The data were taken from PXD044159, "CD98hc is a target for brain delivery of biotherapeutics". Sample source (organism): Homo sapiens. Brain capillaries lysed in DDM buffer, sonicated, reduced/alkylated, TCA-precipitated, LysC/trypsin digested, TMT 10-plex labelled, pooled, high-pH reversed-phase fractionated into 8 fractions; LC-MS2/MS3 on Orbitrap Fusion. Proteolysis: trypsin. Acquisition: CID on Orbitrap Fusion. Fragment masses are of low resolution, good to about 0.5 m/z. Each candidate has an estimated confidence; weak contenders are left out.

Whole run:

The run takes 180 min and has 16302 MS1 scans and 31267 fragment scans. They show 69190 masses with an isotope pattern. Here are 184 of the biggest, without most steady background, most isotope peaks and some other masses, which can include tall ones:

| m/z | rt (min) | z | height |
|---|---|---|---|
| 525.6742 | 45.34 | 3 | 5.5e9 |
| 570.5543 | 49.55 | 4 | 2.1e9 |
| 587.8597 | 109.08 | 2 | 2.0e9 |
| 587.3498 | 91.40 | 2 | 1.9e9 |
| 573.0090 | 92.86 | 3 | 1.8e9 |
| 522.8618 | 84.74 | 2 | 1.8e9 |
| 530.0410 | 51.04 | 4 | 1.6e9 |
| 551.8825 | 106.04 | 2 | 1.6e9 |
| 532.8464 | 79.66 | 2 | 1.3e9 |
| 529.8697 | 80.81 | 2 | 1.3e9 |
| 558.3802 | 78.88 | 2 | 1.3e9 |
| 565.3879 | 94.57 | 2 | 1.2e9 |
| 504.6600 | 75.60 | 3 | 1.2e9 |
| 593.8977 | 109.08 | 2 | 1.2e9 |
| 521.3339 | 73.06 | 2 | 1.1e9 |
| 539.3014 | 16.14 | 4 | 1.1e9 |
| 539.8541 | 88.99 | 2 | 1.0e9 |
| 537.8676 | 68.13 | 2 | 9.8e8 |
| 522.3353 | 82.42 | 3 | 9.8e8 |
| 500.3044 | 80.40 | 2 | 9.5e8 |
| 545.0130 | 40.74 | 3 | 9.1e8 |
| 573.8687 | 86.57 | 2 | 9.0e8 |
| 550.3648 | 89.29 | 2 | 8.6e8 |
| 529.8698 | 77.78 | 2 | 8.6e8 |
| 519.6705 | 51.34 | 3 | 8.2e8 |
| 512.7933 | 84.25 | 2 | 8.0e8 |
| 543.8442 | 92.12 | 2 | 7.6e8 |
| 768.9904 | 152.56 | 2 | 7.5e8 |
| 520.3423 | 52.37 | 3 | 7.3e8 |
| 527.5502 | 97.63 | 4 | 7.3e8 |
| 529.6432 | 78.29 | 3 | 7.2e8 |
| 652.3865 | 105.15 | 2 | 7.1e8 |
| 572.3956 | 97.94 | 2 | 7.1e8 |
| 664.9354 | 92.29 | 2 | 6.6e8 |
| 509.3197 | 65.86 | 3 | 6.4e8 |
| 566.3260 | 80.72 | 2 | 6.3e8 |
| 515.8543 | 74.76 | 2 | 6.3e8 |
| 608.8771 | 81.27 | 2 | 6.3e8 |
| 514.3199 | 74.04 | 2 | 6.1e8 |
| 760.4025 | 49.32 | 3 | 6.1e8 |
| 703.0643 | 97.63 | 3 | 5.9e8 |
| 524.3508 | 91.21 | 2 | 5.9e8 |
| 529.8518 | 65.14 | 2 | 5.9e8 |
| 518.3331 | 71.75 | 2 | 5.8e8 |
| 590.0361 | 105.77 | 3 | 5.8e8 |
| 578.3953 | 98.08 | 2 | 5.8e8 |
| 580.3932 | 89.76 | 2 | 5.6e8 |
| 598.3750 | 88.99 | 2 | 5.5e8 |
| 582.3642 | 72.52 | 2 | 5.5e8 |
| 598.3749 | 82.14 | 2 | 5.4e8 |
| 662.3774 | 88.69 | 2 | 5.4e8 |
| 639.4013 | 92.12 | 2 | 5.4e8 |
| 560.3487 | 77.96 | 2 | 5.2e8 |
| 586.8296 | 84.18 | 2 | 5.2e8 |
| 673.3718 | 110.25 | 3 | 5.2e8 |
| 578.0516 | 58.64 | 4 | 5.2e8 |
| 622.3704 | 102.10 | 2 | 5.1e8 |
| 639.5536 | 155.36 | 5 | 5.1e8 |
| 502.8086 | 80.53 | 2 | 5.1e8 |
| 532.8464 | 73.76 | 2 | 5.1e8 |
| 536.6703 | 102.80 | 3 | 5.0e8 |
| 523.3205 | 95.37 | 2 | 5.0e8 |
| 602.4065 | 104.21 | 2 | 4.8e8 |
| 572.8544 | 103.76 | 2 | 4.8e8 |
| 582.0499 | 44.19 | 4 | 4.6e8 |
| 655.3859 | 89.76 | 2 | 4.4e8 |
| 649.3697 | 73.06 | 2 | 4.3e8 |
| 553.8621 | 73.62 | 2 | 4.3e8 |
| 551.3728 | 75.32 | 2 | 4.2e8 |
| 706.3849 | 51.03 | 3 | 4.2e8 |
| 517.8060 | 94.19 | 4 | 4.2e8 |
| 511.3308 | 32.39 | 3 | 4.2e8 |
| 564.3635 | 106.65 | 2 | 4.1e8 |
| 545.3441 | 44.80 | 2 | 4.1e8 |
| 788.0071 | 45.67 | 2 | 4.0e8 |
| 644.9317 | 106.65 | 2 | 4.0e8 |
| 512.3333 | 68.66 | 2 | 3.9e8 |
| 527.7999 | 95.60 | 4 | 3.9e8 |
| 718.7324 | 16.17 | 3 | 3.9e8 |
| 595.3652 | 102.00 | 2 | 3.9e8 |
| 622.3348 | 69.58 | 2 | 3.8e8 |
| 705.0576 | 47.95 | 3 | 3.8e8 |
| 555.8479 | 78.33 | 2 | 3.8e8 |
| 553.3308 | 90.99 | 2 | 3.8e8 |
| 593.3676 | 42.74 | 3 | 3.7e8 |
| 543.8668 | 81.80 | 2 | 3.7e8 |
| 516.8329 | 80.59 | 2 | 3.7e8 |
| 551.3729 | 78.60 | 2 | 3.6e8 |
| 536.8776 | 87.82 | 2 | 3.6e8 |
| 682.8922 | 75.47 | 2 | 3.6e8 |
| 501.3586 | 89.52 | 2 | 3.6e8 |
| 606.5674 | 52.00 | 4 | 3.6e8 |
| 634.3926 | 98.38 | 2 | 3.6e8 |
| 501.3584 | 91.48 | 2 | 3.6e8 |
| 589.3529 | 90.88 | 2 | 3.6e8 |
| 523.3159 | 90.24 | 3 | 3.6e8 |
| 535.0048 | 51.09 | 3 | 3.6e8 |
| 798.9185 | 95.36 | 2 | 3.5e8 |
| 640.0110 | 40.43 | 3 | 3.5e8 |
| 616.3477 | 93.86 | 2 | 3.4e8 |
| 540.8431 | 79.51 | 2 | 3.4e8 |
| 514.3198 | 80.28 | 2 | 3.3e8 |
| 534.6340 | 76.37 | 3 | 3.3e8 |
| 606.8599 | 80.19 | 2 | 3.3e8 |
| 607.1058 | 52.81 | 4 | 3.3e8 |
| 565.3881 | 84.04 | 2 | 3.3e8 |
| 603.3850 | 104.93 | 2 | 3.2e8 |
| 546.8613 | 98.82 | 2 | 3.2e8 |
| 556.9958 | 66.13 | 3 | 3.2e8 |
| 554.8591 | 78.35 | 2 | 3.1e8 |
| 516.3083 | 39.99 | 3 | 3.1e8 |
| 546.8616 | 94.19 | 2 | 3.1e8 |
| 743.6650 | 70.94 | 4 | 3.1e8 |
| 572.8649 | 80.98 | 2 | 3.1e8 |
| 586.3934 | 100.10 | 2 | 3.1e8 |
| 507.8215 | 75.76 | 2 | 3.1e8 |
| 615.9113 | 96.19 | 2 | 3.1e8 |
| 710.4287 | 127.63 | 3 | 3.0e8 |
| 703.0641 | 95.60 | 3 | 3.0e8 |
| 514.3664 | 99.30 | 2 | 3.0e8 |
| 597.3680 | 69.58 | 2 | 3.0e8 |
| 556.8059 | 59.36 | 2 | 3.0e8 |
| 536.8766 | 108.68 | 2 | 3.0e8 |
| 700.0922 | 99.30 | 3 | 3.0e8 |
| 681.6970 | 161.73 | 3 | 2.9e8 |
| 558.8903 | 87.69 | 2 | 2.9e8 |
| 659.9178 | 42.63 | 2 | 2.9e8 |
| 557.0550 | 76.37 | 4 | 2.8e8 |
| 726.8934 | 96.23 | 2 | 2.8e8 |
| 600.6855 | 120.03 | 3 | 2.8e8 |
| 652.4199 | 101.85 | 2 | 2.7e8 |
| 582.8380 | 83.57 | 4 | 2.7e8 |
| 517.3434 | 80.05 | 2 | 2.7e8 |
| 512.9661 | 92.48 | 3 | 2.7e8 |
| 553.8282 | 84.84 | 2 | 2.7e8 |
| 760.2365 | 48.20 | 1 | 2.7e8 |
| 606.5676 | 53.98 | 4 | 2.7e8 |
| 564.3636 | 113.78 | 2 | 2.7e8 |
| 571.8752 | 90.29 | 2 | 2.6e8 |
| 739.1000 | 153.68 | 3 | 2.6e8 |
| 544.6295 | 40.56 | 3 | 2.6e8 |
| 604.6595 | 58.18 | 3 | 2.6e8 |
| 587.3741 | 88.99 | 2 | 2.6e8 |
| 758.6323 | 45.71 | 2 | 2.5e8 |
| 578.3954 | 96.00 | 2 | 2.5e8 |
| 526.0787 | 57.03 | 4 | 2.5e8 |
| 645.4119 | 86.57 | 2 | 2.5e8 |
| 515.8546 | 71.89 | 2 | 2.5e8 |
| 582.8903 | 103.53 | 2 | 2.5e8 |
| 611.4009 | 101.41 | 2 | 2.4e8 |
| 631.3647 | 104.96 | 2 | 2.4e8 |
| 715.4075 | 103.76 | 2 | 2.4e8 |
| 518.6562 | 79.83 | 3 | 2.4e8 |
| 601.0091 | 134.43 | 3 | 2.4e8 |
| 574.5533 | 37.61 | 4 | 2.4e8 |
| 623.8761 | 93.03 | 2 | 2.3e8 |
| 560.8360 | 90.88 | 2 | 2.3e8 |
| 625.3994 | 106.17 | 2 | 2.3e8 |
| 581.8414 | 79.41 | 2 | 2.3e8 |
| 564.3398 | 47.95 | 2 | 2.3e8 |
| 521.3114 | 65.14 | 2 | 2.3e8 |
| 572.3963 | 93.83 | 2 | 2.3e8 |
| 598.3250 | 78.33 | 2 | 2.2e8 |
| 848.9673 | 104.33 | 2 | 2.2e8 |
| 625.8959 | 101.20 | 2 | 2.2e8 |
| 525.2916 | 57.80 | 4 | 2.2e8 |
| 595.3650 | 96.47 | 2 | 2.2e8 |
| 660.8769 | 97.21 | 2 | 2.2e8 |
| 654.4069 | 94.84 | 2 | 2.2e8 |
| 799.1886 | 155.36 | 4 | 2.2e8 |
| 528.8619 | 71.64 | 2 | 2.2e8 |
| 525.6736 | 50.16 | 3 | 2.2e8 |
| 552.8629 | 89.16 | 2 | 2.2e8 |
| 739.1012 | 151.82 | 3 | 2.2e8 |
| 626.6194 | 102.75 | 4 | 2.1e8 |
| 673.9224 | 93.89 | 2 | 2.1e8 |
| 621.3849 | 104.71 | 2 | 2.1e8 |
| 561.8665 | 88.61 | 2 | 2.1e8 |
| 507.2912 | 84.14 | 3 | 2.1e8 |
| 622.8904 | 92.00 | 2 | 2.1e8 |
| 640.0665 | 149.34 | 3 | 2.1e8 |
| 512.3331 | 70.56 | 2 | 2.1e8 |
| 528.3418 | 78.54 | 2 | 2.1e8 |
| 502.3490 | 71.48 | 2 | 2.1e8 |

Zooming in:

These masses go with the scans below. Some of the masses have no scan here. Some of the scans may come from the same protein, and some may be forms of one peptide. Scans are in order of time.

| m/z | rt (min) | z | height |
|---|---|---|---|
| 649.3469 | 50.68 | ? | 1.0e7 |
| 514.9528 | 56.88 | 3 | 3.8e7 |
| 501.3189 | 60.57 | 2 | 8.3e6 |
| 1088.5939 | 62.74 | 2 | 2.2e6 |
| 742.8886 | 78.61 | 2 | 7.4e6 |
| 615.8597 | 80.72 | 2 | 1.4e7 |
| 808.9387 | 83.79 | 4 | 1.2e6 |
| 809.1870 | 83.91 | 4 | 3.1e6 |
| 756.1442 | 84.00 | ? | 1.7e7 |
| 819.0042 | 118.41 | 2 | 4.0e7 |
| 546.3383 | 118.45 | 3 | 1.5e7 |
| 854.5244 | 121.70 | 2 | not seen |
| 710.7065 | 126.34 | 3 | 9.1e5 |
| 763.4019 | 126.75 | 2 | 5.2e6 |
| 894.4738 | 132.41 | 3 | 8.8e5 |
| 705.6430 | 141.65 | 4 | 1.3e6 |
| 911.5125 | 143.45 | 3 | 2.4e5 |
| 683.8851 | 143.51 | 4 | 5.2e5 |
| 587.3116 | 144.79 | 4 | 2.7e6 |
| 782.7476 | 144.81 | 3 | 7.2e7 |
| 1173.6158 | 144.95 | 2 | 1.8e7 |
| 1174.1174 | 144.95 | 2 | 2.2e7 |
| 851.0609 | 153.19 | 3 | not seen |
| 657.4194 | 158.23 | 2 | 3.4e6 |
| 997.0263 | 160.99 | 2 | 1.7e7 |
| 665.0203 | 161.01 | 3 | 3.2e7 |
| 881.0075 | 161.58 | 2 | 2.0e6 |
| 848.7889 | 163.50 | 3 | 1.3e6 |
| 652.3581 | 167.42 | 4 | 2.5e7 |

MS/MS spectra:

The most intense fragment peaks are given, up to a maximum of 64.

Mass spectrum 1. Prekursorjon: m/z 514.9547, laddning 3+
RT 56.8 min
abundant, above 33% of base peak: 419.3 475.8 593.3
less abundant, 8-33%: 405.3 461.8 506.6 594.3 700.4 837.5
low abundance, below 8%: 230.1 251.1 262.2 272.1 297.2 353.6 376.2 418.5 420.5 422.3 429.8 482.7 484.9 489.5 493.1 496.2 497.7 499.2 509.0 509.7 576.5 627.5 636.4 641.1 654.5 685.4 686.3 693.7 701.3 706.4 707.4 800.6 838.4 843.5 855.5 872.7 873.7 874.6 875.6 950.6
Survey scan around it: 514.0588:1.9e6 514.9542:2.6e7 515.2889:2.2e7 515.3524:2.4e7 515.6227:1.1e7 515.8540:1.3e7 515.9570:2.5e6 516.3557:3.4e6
Matched peaks: 496.2: y4 | 593.3: y5 | 297.2: y5 2+ | 706.4: y6 | 843.5: y7 | 700.4: b4 | 837.5: b5 | 419.3: b5 2+ | 950.6: b6 | 475.8: b6 2+ | 509.0: prec-H2O 3+ | 594.3: y5 isotope | 701.3: b4 isotope | 707.4: y6 isotope | 838.4: b5 isotope
Hits: {"(tmt)-LNWGHIPSHPR": "firm"}

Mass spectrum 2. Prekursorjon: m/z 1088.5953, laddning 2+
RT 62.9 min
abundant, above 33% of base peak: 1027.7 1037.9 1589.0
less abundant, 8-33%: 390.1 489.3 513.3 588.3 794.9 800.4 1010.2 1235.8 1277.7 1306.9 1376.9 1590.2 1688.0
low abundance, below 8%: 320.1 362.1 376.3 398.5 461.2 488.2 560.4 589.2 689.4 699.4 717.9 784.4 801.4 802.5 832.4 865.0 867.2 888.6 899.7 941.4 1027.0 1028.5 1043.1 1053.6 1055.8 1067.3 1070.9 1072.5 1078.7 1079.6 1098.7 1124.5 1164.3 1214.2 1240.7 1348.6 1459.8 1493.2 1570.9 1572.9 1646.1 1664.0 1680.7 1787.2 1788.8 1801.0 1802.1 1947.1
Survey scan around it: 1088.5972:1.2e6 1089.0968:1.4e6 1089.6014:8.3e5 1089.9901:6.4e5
Matched peaks: 376.3: y1 | 513.3: y2 | 699.4: y3 | 800.4: y4 | 899.7: y5 | 1027.7: y6 | 1098.7: y7 | 1235.8: y8 | 1306.9: y9 | 717.9: y10 2+ | 1589.0: y12 | 794.9: y12 2+ | 1688.0: y13 | 1787.2: y14 | 390.1: b1 | 489.3: b2 | 588.3: b3 | 941.4: b7 | 1078.7: b8 | 1277.7: b10 | 1376.9: b11 | 1664.0: b13 | 1801.0: b14 | 1570.9: y12-H2O | 1459.8: b12-H2O | 1646.1: b13-H2O | 560.4: a3 | 589.2: b3 isotope | 801.4: y4 isotope | 1590.2: y12 isotope | 1802.1: b14 isotope
Hits: {"(tmt)-C(cam)VVPGQAHAQVTWHK(tmt)": "firm"}

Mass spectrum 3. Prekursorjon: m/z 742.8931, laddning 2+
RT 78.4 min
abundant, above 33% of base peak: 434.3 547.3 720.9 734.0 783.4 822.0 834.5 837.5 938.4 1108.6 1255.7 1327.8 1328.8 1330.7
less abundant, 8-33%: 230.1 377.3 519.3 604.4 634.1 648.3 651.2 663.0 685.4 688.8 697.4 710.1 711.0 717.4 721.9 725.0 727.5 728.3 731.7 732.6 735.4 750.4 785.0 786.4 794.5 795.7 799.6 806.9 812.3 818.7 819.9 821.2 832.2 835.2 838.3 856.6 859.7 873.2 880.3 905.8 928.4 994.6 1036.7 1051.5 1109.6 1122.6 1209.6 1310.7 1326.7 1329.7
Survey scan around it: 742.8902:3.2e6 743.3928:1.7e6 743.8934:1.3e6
Matched peaks: 651.2: y5 | 750.4: y6 | 837.5: y7 | 938.4: y8 | 1051.5: y9 | 1108.6: y10 | 377.3: b1 | 434.3: b2 | 547.3: b3 | 648.3: b4 | 735.4: b5 | 834.5: b6 | 994.6: b7 | 1122.6: b8 | 1209.6: b9 | 1310.7: b10 | 717.4: b5-H2O | 519.3: a3 | 734.0: prec-H2O 2+ | 838.3: y7 isotope | 1109.6: y10 isotope
Hits: {"(tmt)-FGITSVC(cam)QSTR": "good"}

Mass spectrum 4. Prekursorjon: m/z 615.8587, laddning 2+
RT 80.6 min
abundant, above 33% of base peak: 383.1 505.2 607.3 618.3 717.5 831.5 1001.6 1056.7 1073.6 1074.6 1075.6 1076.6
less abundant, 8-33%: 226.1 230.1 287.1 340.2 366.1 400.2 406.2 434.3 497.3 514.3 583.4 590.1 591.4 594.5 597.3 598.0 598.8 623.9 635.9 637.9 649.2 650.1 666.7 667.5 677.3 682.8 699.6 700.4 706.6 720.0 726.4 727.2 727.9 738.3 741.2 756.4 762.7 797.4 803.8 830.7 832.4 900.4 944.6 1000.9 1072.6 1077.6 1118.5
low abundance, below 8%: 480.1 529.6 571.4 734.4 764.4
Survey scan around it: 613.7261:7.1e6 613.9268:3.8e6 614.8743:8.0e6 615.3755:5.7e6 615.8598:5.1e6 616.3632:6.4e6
Matched peaks: 400.2: y3 | 514.3: y4 | 726.4: y6 | 797.4: y7 | 944.6: y8 | 287.1: b1 | 434.3: b2 | 505.2: b3 | 618.3: b4 | 717.5: b5 | 831.5: b6 | 1056.7: b8 | 497.3: y4-NH3 | 406.2: a2 | 607.3: prec-H2O 2+ | 727.2: y6 isotope | 832.4: b6 isotope
Hits: {"(tmt)-GFALVNPQR": "firm"}

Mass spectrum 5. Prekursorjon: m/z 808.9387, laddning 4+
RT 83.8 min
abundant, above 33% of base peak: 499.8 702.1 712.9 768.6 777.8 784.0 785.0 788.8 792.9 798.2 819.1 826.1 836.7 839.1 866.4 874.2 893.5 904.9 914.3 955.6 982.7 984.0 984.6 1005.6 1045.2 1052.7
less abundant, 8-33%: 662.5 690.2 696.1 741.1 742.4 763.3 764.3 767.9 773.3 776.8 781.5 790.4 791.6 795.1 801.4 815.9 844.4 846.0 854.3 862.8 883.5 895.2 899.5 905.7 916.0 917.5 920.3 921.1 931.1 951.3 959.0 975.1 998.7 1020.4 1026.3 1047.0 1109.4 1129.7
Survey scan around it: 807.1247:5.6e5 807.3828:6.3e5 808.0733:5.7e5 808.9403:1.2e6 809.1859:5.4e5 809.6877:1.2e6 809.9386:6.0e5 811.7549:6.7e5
Matched peaks: 883.5: y8 | 982.7: y9 | 764.3: y14 2+ | 792.9: y15 2+ | 836.7: y16 2+ | 904.9: y17 2+ | 955.6: y18 2+ | 984.0: y19 2+ | 1052.7: y20 2+ | 1109.4: y21 2+ | 959.0: y28 3+ | 917.5: b7 | 1129.7: b9 | 662.5: b11 2+ | 781.5: b13 2+ | 1020.4: b28 3+
Hits: {"(tmt)-EASITVSVLHGTHSGPSYTPVPGSTRPIR": "firm"}

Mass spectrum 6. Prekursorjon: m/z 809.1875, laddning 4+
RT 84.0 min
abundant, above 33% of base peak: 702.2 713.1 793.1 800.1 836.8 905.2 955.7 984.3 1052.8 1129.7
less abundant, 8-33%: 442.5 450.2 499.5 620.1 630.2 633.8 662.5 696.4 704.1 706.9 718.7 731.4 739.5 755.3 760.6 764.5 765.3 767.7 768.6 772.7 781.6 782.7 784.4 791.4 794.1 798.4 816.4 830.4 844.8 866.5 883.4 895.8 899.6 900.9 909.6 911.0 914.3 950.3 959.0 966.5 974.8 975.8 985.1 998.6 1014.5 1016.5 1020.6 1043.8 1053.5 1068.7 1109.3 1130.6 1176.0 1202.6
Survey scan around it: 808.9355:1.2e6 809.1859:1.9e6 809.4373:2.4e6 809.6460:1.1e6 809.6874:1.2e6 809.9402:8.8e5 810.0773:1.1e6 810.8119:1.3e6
Matched peaks: 883.4: y8 | 442.5: y8 2+ | 764.5: y14 2+ | 793.1: y15 2+ | 836.8: y16 2+ | 905.2: y17 2+ | 955.7: y18 2+ | 984.3: y19 2+ | 1052.8: y20 2+ | 702.2: y20 3+ | 1109.3: y21 2+ | 630.2: b4 | 731.4: b5 | 830.4: b6 | 1016.5: b8 | 1129.7: b9 | 662.5: b11 2+ | 713.1: b12 2+ | 781.6: b13 2+ | 866.5: y8-NH3 | 899.6: b7-H2O | 998.6: b8-H2O | 1130.6: b9 isotope
Hits: {"(tmt)-EASITVSVLHGTHSGPSYTPVPGSTRPIR selected as M+1": "firm"}

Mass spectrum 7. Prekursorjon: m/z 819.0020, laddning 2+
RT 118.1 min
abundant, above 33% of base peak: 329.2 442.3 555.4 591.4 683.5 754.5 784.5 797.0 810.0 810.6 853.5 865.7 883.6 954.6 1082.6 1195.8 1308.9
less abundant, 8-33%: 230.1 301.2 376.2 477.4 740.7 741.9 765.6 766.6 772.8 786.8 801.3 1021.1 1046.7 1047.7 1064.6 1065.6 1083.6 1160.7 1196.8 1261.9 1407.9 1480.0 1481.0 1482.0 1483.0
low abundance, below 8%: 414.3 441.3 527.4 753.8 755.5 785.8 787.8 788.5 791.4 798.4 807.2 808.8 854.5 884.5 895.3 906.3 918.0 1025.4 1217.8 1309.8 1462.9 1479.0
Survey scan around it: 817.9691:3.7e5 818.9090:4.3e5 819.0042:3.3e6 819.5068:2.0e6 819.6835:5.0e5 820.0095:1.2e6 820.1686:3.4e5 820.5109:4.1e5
Matched peaks: 376.2: y1 | 477.4: y2 | 591.4: y3 | 754.5: y4 | 853.5: y5 | 954.6: y6 | 1082.6: y7 | 1195.8: y8 | 1308.9: y9 | 329.2: b1 | 442.3: b2 | 555.4: b3 | 683.5: b4 | 784.5: b5 | 883.6: b6 | 1046.7: b7 | 1160.7: b8 | 1261.9: b9 | 1064.6: y7-H2O | 1065.6: y7-NH3 | 865.7: b6-H2O | 301.2: a1 | 414.3: a2 | 527.4: a3 | 810.0: prec-H2O 2+ | 755.5: y4 isotope | 854.5: y5 isotope | 884.5: b6 isotope | 1047.7: b7 isotope | 1083.6: y7 isotope | 1196.8: y8 isotope | 1309.8: y9 isotope
Hits: {"(tmt)-VLIQTVYNTK(tmt)": "firm"}

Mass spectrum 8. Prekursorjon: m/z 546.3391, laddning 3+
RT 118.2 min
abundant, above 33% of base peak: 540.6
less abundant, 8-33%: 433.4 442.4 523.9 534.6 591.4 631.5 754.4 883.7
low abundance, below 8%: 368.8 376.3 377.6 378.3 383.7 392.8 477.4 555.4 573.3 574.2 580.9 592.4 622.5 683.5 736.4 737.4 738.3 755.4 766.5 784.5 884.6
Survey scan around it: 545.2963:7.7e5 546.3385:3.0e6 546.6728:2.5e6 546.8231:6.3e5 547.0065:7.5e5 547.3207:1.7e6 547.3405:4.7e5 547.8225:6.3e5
The same neutral mass as scan 7, at another charge and at about the same time. The peaks in common include scan 7's b2, b3, b5, b6, y1, y2, y3 and y4.
Matched peaks: 376.3: y1 | 477.4: y2 | 591.4: y3 | 754.4: y4 | 442.4: b2 | 555.4: b3 | 784.5: b5 | 883.7: b6 | 523.9: b7 2+ | 580.9: b8 2+ | 631.5: b9 2+ | 573.3: y3-H2O | 736.4: y4-H2O | 766.5: b5-H2O | 383.7: b5-H2O 2+ | 433.4: b6-H2O 2+ | 540.6: prec-H2O 3+ | 592.4: y3 isotope | 755.4: y4 isotope | 884.6: b6 isotope
Hits: {"(tmt)-VLIQTVYNTK(tmt)": "firm"}

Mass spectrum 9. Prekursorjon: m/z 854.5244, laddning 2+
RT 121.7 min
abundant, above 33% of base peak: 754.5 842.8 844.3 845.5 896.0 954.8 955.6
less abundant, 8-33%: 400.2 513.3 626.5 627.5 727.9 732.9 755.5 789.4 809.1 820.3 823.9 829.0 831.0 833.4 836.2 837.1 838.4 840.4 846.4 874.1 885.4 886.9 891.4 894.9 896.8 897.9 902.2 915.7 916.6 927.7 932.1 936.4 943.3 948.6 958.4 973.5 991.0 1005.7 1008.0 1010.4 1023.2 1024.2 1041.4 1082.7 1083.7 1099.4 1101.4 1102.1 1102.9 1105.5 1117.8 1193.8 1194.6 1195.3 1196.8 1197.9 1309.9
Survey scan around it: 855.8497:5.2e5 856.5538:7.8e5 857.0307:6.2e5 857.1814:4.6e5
Against scan 7, this peptide measures about 71.04 Da heavier. The peaks in common include that scan's y7. Moved by the same mass: scan 7's b1 to 400.2 (b2 here), b2 to 513.3 (b3 here), b3 to 626.5 (b4 here), b7 to 1117.8 (b8 here).
Matched peaks: 1082.7: y7 | 400.2: b2 | 513.3: b3 | 626.5: b4 | 1117.8: b8 | 754.5: y4 or b5 | 954.8: y6 or b7 | 845.5: prec-H2O 2+
Hits: {"(tmt)-AVLIQTVYNTK(tmt)": "good"}

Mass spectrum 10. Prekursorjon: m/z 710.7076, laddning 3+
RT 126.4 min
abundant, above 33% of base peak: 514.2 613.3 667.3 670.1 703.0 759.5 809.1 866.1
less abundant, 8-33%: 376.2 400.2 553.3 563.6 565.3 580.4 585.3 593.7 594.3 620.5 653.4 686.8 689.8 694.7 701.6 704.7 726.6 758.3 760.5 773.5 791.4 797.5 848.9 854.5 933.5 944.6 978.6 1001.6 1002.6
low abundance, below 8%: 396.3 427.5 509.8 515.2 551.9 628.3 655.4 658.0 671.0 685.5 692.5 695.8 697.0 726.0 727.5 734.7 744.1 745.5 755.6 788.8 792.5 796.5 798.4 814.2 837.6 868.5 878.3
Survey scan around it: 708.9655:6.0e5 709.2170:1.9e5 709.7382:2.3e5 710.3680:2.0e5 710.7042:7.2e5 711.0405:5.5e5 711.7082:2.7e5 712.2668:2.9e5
Relative to scan 4, this peptide measures about 899.40 Da heavier. The peaks in common include that scan's y3, y6, y7 and y8.
Matched peaks: 400.2: y3 | 613.3: y5 | 726.6: y6 | 797.5: y7 | 944.6: y8 | 773.5: y14 2+ | 585.3: b3 | 854.5: b6 | 593.7: b9 2+ | 667.3: b10 2+ | 703.0: b11 2+ | 759.5: b12 2+ | 866.1: b14 2+ | 978.6: b16 2+ | 514.2: y4 or b2 | 565.3: b8 2+ or y10 2+ | 809.1: y15 2+ or b13 2+ | 1001.6: y9 or b7 | 704.7: prec-H2O 3+ | 727.5: y6 isotope | 798.4: y7 isotope
Hits: {"(tmt)-HFAPGDFQGFALVNPQR": "firm"}

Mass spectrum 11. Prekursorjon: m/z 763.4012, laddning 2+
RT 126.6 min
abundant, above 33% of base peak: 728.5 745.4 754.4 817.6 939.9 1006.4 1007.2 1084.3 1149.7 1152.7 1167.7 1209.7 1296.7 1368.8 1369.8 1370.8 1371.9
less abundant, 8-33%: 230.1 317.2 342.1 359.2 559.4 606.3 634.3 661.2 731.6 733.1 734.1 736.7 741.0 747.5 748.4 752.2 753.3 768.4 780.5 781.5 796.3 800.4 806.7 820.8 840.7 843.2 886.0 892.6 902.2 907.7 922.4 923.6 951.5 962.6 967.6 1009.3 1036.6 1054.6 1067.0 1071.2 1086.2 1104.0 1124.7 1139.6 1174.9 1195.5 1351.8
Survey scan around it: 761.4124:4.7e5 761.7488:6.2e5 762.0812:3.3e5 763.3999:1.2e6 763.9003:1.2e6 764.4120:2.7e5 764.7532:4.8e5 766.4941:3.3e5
Matched peaks: 359.2: y3 | 559.4: y5 | 745.4: y6 | 892.6: y7 | 1152.7: y9 | 1209.7: y10 | 317.2: b1 | 634.3: b4 | 781.5: b5 | 967.6: b6 | 1054.6: b7 | 1167.7: b8 | 1351.8: b10 | 342.1: y3-NH3 | 728.5: y6-NH3 | 1036.6: b7-H2O | 1149.7: b8-H2O | 606.3: a4 | 1139.6: a8 | 754.4: prec-H2O 2+
Hits: {"(tmt)-SGPYFWSLPSR": "firm"}

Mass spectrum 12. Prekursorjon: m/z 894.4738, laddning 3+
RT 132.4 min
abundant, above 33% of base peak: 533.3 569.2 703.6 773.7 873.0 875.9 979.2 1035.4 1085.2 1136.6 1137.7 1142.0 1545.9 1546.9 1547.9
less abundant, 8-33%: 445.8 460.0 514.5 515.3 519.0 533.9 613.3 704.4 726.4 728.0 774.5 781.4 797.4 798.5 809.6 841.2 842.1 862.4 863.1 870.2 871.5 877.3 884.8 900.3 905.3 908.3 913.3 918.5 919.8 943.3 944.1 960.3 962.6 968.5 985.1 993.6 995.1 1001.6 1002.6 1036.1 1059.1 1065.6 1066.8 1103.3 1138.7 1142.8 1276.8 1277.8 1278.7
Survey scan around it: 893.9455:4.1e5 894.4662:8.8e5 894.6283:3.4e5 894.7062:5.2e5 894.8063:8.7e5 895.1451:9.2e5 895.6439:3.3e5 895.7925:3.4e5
Compared with scan 10, this peptide measures about 551.30 Da heavier. Shared peaks include that scan's y5, y6, y7 and y14 2+. Shifted by that mass, divided by the ion's charge: that scan's b3 to 1136.6 (b8 here), b10 2+ to 943.3 (b15 2+ here), b12 2+ to 1035.4 (b17 2+ here), b14 2+ to 1142.0 (b19 2+ here).
Matched peaks: 514.5: y4 | 613.3: y5 | 726.4: y6 | 797.4: y7 | 1001.6: y9 | 1276.8: y11 | 1545.9: y14 | 773.7: y14 2+ | 781.4: b5 | 918.5: b6 | 460.0: b6 2+ | 1065.6: b7 | 533.3: b7 2+ | 1136.6: b8 | 569.2: b8 2+ | 703.6: b11 2+ | 841.2: b13 2+ | 943.3: b15 2+ | 1035.4: b17 2+ | 1142.0: b19 2+ | 1036.1: y19-H2O 2+
Hits: {"(tmt)-HLISTHFAPGDFQGFALVNPQR": "firm"}

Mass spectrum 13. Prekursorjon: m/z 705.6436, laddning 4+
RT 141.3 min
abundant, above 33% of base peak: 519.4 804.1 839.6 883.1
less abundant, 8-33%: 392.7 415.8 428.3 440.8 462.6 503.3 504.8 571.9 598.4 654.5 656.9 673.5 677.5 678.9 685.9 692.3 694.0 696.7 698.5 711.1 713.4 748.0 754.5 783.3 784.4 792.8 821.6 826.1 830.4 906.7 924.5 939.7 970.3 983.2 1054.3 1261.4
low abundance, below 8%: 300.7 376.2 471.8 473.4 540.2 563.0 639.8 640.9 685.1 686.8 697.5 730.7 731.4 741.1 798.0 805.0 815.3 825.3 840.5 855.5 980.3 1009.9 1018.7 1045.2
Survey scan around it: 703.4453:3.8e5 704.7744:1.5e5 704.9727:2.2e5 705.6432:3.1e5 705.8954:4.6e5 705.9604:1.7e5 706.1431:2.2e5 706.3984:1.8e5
Matched peaks: 428.3: y3 | 783.3: y7 | 440.8: y8 2+ | 504.8: y9 2+ | 540.2: y10 2+ | 654.5: y12 2+ | 711.1: y13 2+ | 754.5: y14 2+ | 804.1: y15 2+ | 839.6: y16 2+ | 883.1: y17 2+ | 939.7: y18 2+ | 983.2: y19 2+ | 1018.7: y20 2+ | 1054.3: y21 2+ | 503.3: b3 | 713.4: b5 | 855.5: b7 | 821.6: b15 2+ | 906.7: b17 2+ | 830.4: y16-H2O 2+ | 924.5: b8-H2O | 748.0: b14-H2O 2+ | 376.2: a2
Hits: {"(tmt)-SSVPLAASISAVSLEVAQPGPSNRPR": "firm"}

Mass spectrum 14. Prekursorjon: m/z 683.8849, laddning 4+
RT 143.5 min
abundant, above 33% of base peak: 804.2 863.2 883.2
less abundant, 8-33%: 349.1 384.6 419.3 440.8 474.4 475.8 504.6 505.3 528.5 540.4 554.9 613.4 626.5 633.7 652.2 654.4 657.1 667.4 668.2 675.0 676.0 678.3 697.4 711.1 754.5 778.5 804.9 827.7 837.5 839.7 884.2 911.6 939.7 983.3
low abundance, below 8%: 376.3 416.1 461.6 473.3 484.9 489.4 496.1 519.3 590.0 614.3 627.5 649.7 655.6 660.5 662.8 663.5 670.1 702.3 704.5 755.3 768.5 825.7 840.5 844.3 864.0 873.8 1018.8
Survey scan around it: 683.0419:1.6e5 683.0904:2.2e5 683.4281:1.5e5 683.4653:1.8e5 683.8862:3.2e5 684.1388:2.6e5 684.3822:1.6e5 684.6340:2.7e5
Relative to scan 13, this peptide measures about 87.03 Da lighter. Shared peaks include that scan's y13 2+, y14 2+, y15 2+, y16 2+, y17 2+, y18 2+, y19 2+ and y20 2+. Shifted by that mass, divided by the ion's charge: that scan's b5 to 626.5 (b4 here), b7 to 768.5 (b6 here), b17 2+ to 863.2 (b16 2+ here).
Matched peaks: 440.8: y8 2+ | 540.4: y10 2+ | 590.0: y11 2+ | 654.4: y12 2+ | 711.1: y13 2+ | 754.5: y14 2+ | 804.2: y15 2+ | 839.7: y16 2+ | 883.2: y17 2+ | 939.7: y18 2+ | 983.3: y19 2+ | 1018.8: y20 2+ | 626.5: b4 | 697.4: b5 | 768.5: b6 | 657.1: b12 2+ | 827.7: b15 2+ | 863.2: b16 2+ | 837.5: b7-H2O | 627.5: b4 isotope
Hits: {"(tmt)-SVPLAASISAVSLEVAQPGPSNRPR": "firm"}

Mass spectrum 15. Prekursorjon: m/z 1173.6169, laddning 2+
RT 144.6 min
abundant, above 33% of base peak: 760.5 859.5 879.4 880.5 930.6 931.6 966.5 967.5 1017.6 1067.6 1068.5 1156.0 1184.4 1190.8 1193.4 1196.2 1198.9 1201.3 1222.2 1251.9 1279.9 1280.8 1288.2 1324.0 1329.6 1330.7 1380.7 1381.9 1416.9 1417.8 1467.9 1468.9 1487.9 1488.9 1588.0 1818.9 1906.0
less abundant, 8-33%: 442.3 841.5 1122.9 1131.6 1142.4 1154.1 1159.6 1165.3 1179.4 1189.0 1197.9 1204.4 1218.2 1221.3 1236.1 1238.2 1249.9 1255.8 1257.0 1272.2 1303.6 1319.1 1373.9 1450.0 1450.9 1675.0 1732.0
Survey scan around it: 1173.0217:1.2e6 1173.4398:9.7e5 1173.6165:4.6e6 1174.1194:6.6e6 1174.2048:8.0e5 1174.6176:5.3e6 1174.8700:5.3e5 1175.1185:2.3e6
Matched peaks: 879.4: y7 | 966.5: y8 | 1067.6: y9 | 1329.6: y11 | 1416.9: y12 | 1487.9: y13 | 442.3: b2 | 760.5: b6 | 859.5: b7 | 930.6: b8 | 1017.6: b9 | 1279.9: b11 | 1380.7: b12 | 1467.9: b13 | 841.5: b7-H2O | 1450.0: b13-H2O | 1675.0: b15-H2O | 1732.0: b16-H2O | 931.6: b8 isotope | 967.5: y8 isotope | 1068.5: y9 isotope | 1280.8: b11 isotope | 1381.9: b12 isotope | 1417.8: y12 isotope | 1450.9: b13-H2O isotope | 1468.9: b13 isotope
Hits: {"(tmt)-VISSGSVASYVTSPQGFQFR": "good"}

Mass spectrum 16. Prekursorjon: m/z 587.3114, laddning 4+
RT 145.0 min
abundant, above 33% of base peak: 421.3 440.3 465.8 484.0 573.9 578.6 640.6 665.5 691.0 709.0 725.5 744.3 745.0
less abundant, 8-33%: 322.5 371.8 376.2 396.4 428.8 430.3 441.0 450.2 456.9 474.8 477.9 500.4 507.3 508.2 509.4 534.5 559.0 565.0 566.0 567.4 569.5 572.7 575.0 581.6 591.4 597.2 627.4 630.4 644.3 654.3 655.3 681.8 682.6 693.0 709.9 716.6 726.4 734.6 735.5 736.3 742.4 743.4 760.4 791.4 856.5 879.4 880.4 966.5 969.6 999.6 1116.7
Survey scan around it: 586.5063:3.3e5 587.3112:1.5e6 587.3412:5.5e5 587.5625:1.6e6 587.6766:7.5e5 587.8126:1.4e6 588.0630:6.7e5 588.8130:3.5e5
Same neutral mass as scan 15, in a different charge state and at about the same time. Recurring here: that scan's b6, y7 and y8.
Matched peaks: 450.2: y3 | 597.2: y4 | 654.3: y5 | 879.4: y7 | 440.3: y7 2+ | 966.5: y8 | 484.0: y8 2+ | 534.5: y9 2+ | 665.5: y11 2+ | 709.0: y12 2+ | 744.3: y13 2+ | 760.4: b6 | 640.6: b11 2+ | 691.0: b12 2+ | 734.6: b13 2+ | 742.4: b6-H2O | 999.6: b9-H2O | 725.5: b13-H2O 2+ | 655.3: y5 isotope | 743.4: b6-H2O isotope | 880.4: y7 isotope
Hits: {"(tmt)-VISSGSVASYVTSPQGFQFR": "firm"}

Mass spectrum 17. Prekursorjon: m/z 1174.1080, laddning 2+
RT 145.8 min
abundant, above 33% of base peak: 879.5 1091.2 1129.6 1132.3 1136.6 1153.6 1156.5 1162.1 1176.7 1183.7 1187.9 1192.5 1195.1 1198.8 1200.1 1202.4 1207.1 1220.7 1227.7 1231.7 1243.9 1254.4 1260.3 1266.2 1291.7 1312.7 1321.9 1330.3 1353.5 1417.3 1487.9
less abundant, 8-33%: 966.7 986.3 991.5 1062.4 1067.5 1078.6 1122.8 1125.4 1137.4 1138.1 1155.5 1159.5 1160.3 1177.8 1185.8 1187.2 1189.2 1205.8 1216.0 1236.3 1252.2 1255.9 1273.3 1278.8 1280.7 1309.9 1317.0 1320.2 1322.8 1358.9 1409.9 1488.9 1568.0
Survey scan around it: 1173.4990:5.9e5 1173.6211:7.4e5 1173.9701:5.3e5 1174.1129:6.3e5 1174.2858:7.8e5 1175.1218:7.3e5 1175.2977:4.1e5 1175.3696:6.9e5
Matched peaks: none made
Hits: not identified

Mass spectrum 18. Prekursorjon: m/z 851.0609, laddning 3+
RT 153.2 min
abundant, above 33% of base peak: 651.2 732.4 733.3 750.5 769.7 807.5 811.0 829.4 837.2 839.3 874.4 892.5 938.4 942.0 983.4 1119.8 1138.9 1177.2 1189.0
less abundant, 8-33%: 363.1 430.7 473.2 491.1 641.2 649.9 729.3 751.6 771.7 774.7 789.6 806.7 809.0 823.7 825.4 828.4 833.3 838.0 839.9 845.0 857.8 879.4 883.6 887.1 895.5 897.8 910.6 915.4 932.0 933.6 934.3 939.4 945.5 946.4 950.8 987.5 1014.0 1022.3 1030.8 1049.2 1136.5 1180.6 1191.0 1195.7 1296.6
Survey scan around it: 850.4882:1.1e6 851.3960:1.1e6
Relative to scan 3, this peptide measures about 1066.39 Da heavier. Recurring here: that scan's y5, y7 and y8.
Matched peaks: 363.1: y3 | 491.1: y4 | 651.2: y5 | 837.2: y7 | 938.4: y8 | 910.6: y15 2+ | 732.4: b5 | 829.4: b6 | 1136.5: b8 | 1296.6: b9 | 807.5: b12 2+ | 857.8: b13 2+ | 1138.9: b18 2+ | 1189.0: b19 2+ | 473.2: y4-H2O | 892.5: b14-H2O 2+ | 942.0: b15-H2O 2+ | 750.5: y6 or b11 2+ | 845.0: prec-H2O 3+ | 733.3: b5 isotope | 939.4: y8 isotope
Hits: {"(tmt)-SAAC(cam)LPC(cam)FC(cam)FGITSVC(cam)QSTR": "firm"}

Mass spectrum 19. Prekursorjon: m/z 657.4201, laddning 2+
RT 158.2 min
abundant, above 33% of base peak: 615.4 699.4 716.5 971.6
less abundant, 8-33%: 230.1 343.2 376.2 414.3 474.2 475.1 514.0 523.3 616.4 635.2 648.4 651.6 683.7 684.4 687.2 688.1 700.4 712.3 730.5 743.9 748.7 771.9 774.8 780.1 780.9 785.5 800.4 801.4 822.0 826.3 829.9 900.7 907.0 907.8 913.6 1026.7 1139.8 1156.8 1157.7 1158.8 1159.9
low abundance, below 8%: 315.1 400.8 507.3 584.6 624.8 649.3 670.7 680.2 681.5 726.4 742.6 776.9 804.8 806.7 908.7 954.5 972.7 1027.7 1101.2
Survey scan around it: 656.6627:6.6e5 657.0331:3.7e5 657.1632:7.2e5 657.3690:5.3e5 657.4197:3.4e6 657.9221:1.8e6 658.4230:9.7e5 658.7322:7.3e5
Matched peaks: 615.4: y5 | 730.5: y6 | 900.7: y8 | 971.6: y9 | 343.2: b1 | 414.3: b2 | 699.4: b5 | 800.4: b6 | 913.6: b7 | 1026.7: b8 | 1139.8: b9 | 954.5: y9-NH3 | 681.5: b5-H2O | 315.1: a1 | 648.4: prec-H2O 2+ | 616.4: y5 isotope | 700.4: b5 isotope | 972.7: y9 isotope | 1027.7: b8 isotope
Hits: {"(tmt)-LAGIDTLLIR": "firm"}

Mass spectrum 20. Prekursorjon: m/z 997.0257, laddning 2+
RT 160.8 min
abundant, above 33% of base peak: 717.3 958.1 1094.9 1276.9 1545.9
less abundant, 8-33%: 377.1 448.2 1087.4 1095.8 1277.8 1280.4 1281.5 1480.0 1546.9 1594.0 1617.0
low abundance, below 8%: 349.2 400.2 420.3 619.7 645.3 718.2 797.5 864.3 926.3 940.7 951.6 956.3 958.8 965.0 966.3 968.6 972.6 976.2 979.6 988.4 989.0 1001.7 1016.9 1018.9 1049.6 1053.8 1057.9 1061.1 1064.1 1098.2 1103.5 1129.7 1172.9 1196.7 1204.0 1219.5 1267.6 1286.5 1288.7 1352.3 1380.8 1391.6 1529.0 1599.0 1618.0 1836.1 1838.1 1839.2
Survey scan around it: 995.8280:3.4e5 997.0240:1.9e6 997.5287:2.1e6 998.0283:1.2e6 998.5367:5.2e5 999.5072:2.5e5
Compared with scan 10, this peptide measures about 137.06 Da lighter. Shared peaks include that scan's y3 and y7. Moved by the same mass: that scan's b3 to 448.2 (b2 here), b6 to 717.3 (b5 here).
Matched peaks: 400.2: y3 | 797.5: y7 | 1001.7: y9 | 1129.7: y10 | 1276.9: y11 | 1545.9: y14 | 1617.0: y15 | 377.1: b1 | 448.2: b2 | 717.3: b5 | 1049.6: b8 | 1196.7: b9 | 1267.6: b10 | 1380.8: b11 | 1480.0: b12 | 1594.0: b13 | 1529.0: y14-NH3 | 1599.0: y15-H2O | 349.2: a1 | 420.3: a2 | 718.2: b5 isotope | 1277.8: y11 isotope | 1546.9: y14 isotope | 1618.0: y15 isotope
Hits: {"(tmt)-FAPGDFQGFALVNPQR": "firm"}

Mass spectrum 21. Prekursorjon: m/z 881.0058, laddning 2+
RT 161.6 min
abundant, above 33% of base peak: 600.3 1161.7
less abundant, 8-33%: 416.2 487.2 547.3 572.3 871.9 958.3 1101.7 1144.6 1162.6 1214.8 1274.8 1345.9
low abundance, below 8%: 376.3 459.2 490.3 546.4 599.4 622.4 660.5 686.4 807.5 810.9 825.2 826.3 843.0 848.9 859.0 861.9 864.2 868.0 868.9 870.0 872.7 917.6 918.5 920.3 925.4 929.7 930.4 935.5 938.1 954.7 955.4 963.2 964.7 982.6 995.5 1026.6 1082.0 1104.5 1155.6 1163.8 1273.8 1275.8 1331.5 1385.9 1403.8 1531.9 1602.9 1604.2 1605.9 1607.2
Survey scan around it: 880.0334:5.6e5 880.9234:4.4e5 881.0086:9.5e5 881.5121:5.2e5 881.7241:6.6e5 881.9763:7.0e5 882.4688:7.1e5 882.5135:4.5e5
Matched peaks: 376.3: y1 | 490.3: y2 | 547.3: y3 | 660.5: y4 | 807.5: y5 | 935.5: y6 | 1161.7: y8 | 1274.8: y9 | 1345.9: y10 | 416.2: b1 | 487.2: b2 | 600.3: b3 | 826.3: b5 | 954.7: b6 | 1101.7: b7 | 1214.8: b8 | 1385.9: b10 | 917.6: y6-H2O | 918.5: y6-NH3 | 1144.6: y8-NH3 | 459.2: a2 | 572.3: a3 or y8-H2O 2+ | 871.9: prec-H2O 2+ | 1162.6: y8 isotope | 1275.8: y9 isotope
Hits: {"(tmt)-WALPEQFLGNK(tmt)": "firm"}

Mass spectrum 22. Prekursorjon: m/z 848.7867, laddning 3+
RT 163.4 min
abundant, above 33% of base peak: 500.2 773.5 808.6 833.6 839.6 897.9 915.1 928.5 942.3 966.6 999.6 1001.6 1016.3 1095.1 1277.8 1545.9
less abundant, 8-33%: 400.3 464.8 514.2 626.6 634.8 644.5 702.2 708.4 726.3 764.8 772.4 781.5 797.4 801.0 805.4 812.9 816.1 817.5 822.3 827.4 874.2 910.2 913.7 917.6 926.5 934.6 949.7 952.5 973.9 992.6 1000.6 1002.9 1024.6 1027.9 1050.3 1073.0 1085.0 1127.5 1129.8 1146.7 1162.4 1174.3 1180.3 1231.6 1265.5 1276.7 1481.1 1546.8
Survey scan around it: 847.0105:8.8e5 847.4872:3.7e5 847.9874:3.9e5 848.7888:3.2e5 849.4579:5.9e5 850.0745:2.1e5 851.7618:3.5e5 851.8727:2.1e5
Compared with scan 12, the neutral mass is about 137.06 Da lighter. Recurring here: scan 12's y4, y6, y7, y9, y11, y14 and y14 2+. Shifted by that mass, divided by the ion's charge: scan 12's b5 to 644.5 (b4 here), b6 to 781.5 (b5 here), b7 to 928.5 (b6 here), b7 2+ to 464.8 (b6 2+ here), b8 to 999.6 (b7 here).
Matched peaks: 400.3: y3 | 514.2: y4 | 726.3: y6 | 797.4: y7 | 1001.6: y9 | 1129.8: y10 | 1276.7: y11 | 1545.9: y14 | 773.5: y14 2+ | 644.5: b4 | 781.5: b5 | 928.5: b6 | 464.8: b6 2+ | 999.6: b7 | 500.2: b7 2+ | 634.8: b10 2+ | 772.4: b12 2+ | 801.0: b13 2+ | 910.2: b15 2+ | 966.6: b16 2+ | 1016.3: b17 2+ | 1073.0: b18 2+ | 926.5: y8-H2O | 992.6: y18-H2O 2+ | 708.4: b11 2+ or y6-H2O | 1000.6: b7 isotope | 1546.8: y14 isotope
Hits: {"(tmt)-LISTHFAPGDFQGFALVNPQR": "firm"}

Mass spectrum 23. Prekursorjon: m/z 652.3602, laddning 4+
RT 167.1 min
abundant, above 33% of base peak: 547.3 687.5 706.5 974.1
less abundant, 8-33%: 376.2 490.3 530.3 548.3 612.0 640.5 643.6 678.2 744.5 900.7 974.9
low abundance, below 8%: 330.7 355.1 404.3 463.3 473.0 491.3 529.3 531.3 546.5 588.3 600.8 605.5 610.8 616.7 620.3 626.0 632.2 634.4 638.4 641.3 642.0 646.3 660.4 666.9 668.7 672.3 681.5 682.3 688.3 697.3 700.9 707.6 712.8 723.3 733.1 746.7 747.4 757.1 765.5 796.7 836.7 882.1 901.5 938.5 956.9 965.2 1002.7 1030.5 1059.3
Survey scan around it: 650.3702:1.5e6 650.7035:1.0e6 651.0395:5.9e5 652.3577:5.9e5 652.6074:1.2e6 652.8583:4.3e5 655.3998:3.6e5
Relative to scan 21, this peptide measures about 845.41 Da heavier. Shared peaks include that scan's y1, y3 and y4.
Matched peaks: 376.2: y1 | 547.3: y3 | 660.4: y4 | 706.5: y16 3+ | 666.9: b9 2+ | 723.3: b10 2+ | 900.7: b13 2+ | 974.1: b14 2+ | 530.3: y3-NH3 | 490.3: y2 or b2 | 531.3: y3-NH3 isotope | 548.3: y3 isotope
Hits: {"(tmt)-FLVHDSFWALPEQFLGNK(tmt)": "firm"}

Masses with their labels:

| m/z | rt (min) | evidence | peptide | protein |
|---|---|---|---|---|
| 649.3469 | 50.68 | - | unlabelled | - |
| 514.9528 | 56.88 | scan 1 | (tmt)-LNWGHIPSHPR | HSPG2 |
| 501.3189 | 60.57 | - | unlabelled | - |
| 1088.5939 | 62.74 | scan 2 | (tmt)-C(cam)VVPGQAHAQVTWHK(tmt) | HSPG2 |
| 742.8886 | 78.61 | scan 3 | (tmt)-FGITSVC(cam)QSTR | HSPG2 |
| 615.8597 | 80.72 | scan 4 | (tmt)-GFALVNPQR | HSPG2 |
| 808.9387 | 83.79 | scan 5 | (tmt)-EASITVSVLHGTHSGPSYTPVPGSTRPIR | HSPG2 |
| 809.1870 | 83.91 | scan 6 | (tmt)-EASITVSVLHGTHSGPSYTPVPGSTRPIR selected as M+1 | HSPG2 |
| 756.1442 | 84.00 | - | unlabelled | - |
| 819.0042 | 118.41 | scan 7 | (tmt)-VLIQTVYNTK(tmt) | HSPG2 |
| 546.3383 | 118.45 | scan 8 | (tmt)-VLIQTVYNTK(tmt) | HSPG2 |
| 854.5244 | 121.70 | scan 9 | (tmt)-AVLIQTVYNTK(tmt) | HSPG2 |
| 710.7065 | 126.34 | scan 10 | (tmt)-HFAPGDFQGFALVNPQR | HSPG2 |
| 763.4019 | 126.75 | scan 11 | (tmt)-SGPYFWSLPSR | HSPG2 |
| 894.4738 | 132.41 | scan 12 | (tmt)-HLISTHFAPGDFQGFALVNPQR | HSPG2 |
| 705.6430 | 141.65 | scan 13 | (tmt)-SSVPLAASISAVSLEVAQPGPSNRPR | HSPG2 |
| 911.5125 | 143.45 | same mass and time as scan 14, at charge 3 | (tmt)-SVPLAASISAVSLEVAQPGPSNRPR | HSPG2 |
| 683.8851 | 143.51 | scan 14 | (tmt)-SVPLAASISAVSLEVAQPGPSNRPR | HSPG2 |
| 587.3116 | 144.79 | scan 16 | (tmt)-VISSGSVASYVTSPQGFQFR | HSPG2 |
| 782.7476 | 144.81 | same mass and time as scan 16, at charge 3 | (tmt)-VISSGSVASYVTSPQGFQFR | HSPG2 |
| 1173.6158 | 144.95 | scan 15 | (tmt)-VISSGSVASYVTSPQGFQFR | HSPG2 |
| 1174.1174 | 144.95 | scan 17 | unlabelled | - |
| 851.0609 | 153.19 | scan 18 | (tmt)-SAAC(cam)LPC(cam)FC(cam)FGITSVC(cam)QSTR | HSPG2 |
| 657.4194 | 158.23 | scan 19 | (tmt)-LAGIDTLLIR | HSPG2 |
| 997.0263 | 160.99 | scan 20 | (tmt)-FAPGDFQGFALVNPQR | HSPG2 |
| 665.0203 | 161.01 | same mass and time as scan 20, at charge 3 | (tmt)-FAPGDFQGFALVNPQR | HSPG2 |
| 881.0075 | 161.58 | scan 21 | (tmt)-WALPEQFLGNK(tmt) | HSPG2 |
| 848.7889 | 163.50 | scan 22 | (tmt)-LISTHFAPGDFQGFALVNPQR | HSPG2 |
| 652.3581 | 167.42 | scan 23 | (tmt)-FLVHDSFWALPEQFLGNK(tmt) | HSPG2 |

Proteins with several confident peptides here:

- Scans 1, 2, 3, 4, 5, 6, 7, 8, 9, 10, 11, 12, 13, 14, 15, 16, 18, 19, 20, 21, 22 and 23: 19 peptides of Basement membrane-specific heparan sulfate proteoglycan core protein (HSPG2, P98160). These scans cover residues 168-187, 442-452, 515-534, 589-606, 691-701, 986-996, 1081-1090, 1342-1363, 1498-1523, 2127-2155 and 2173-2187 of its 4391 residues.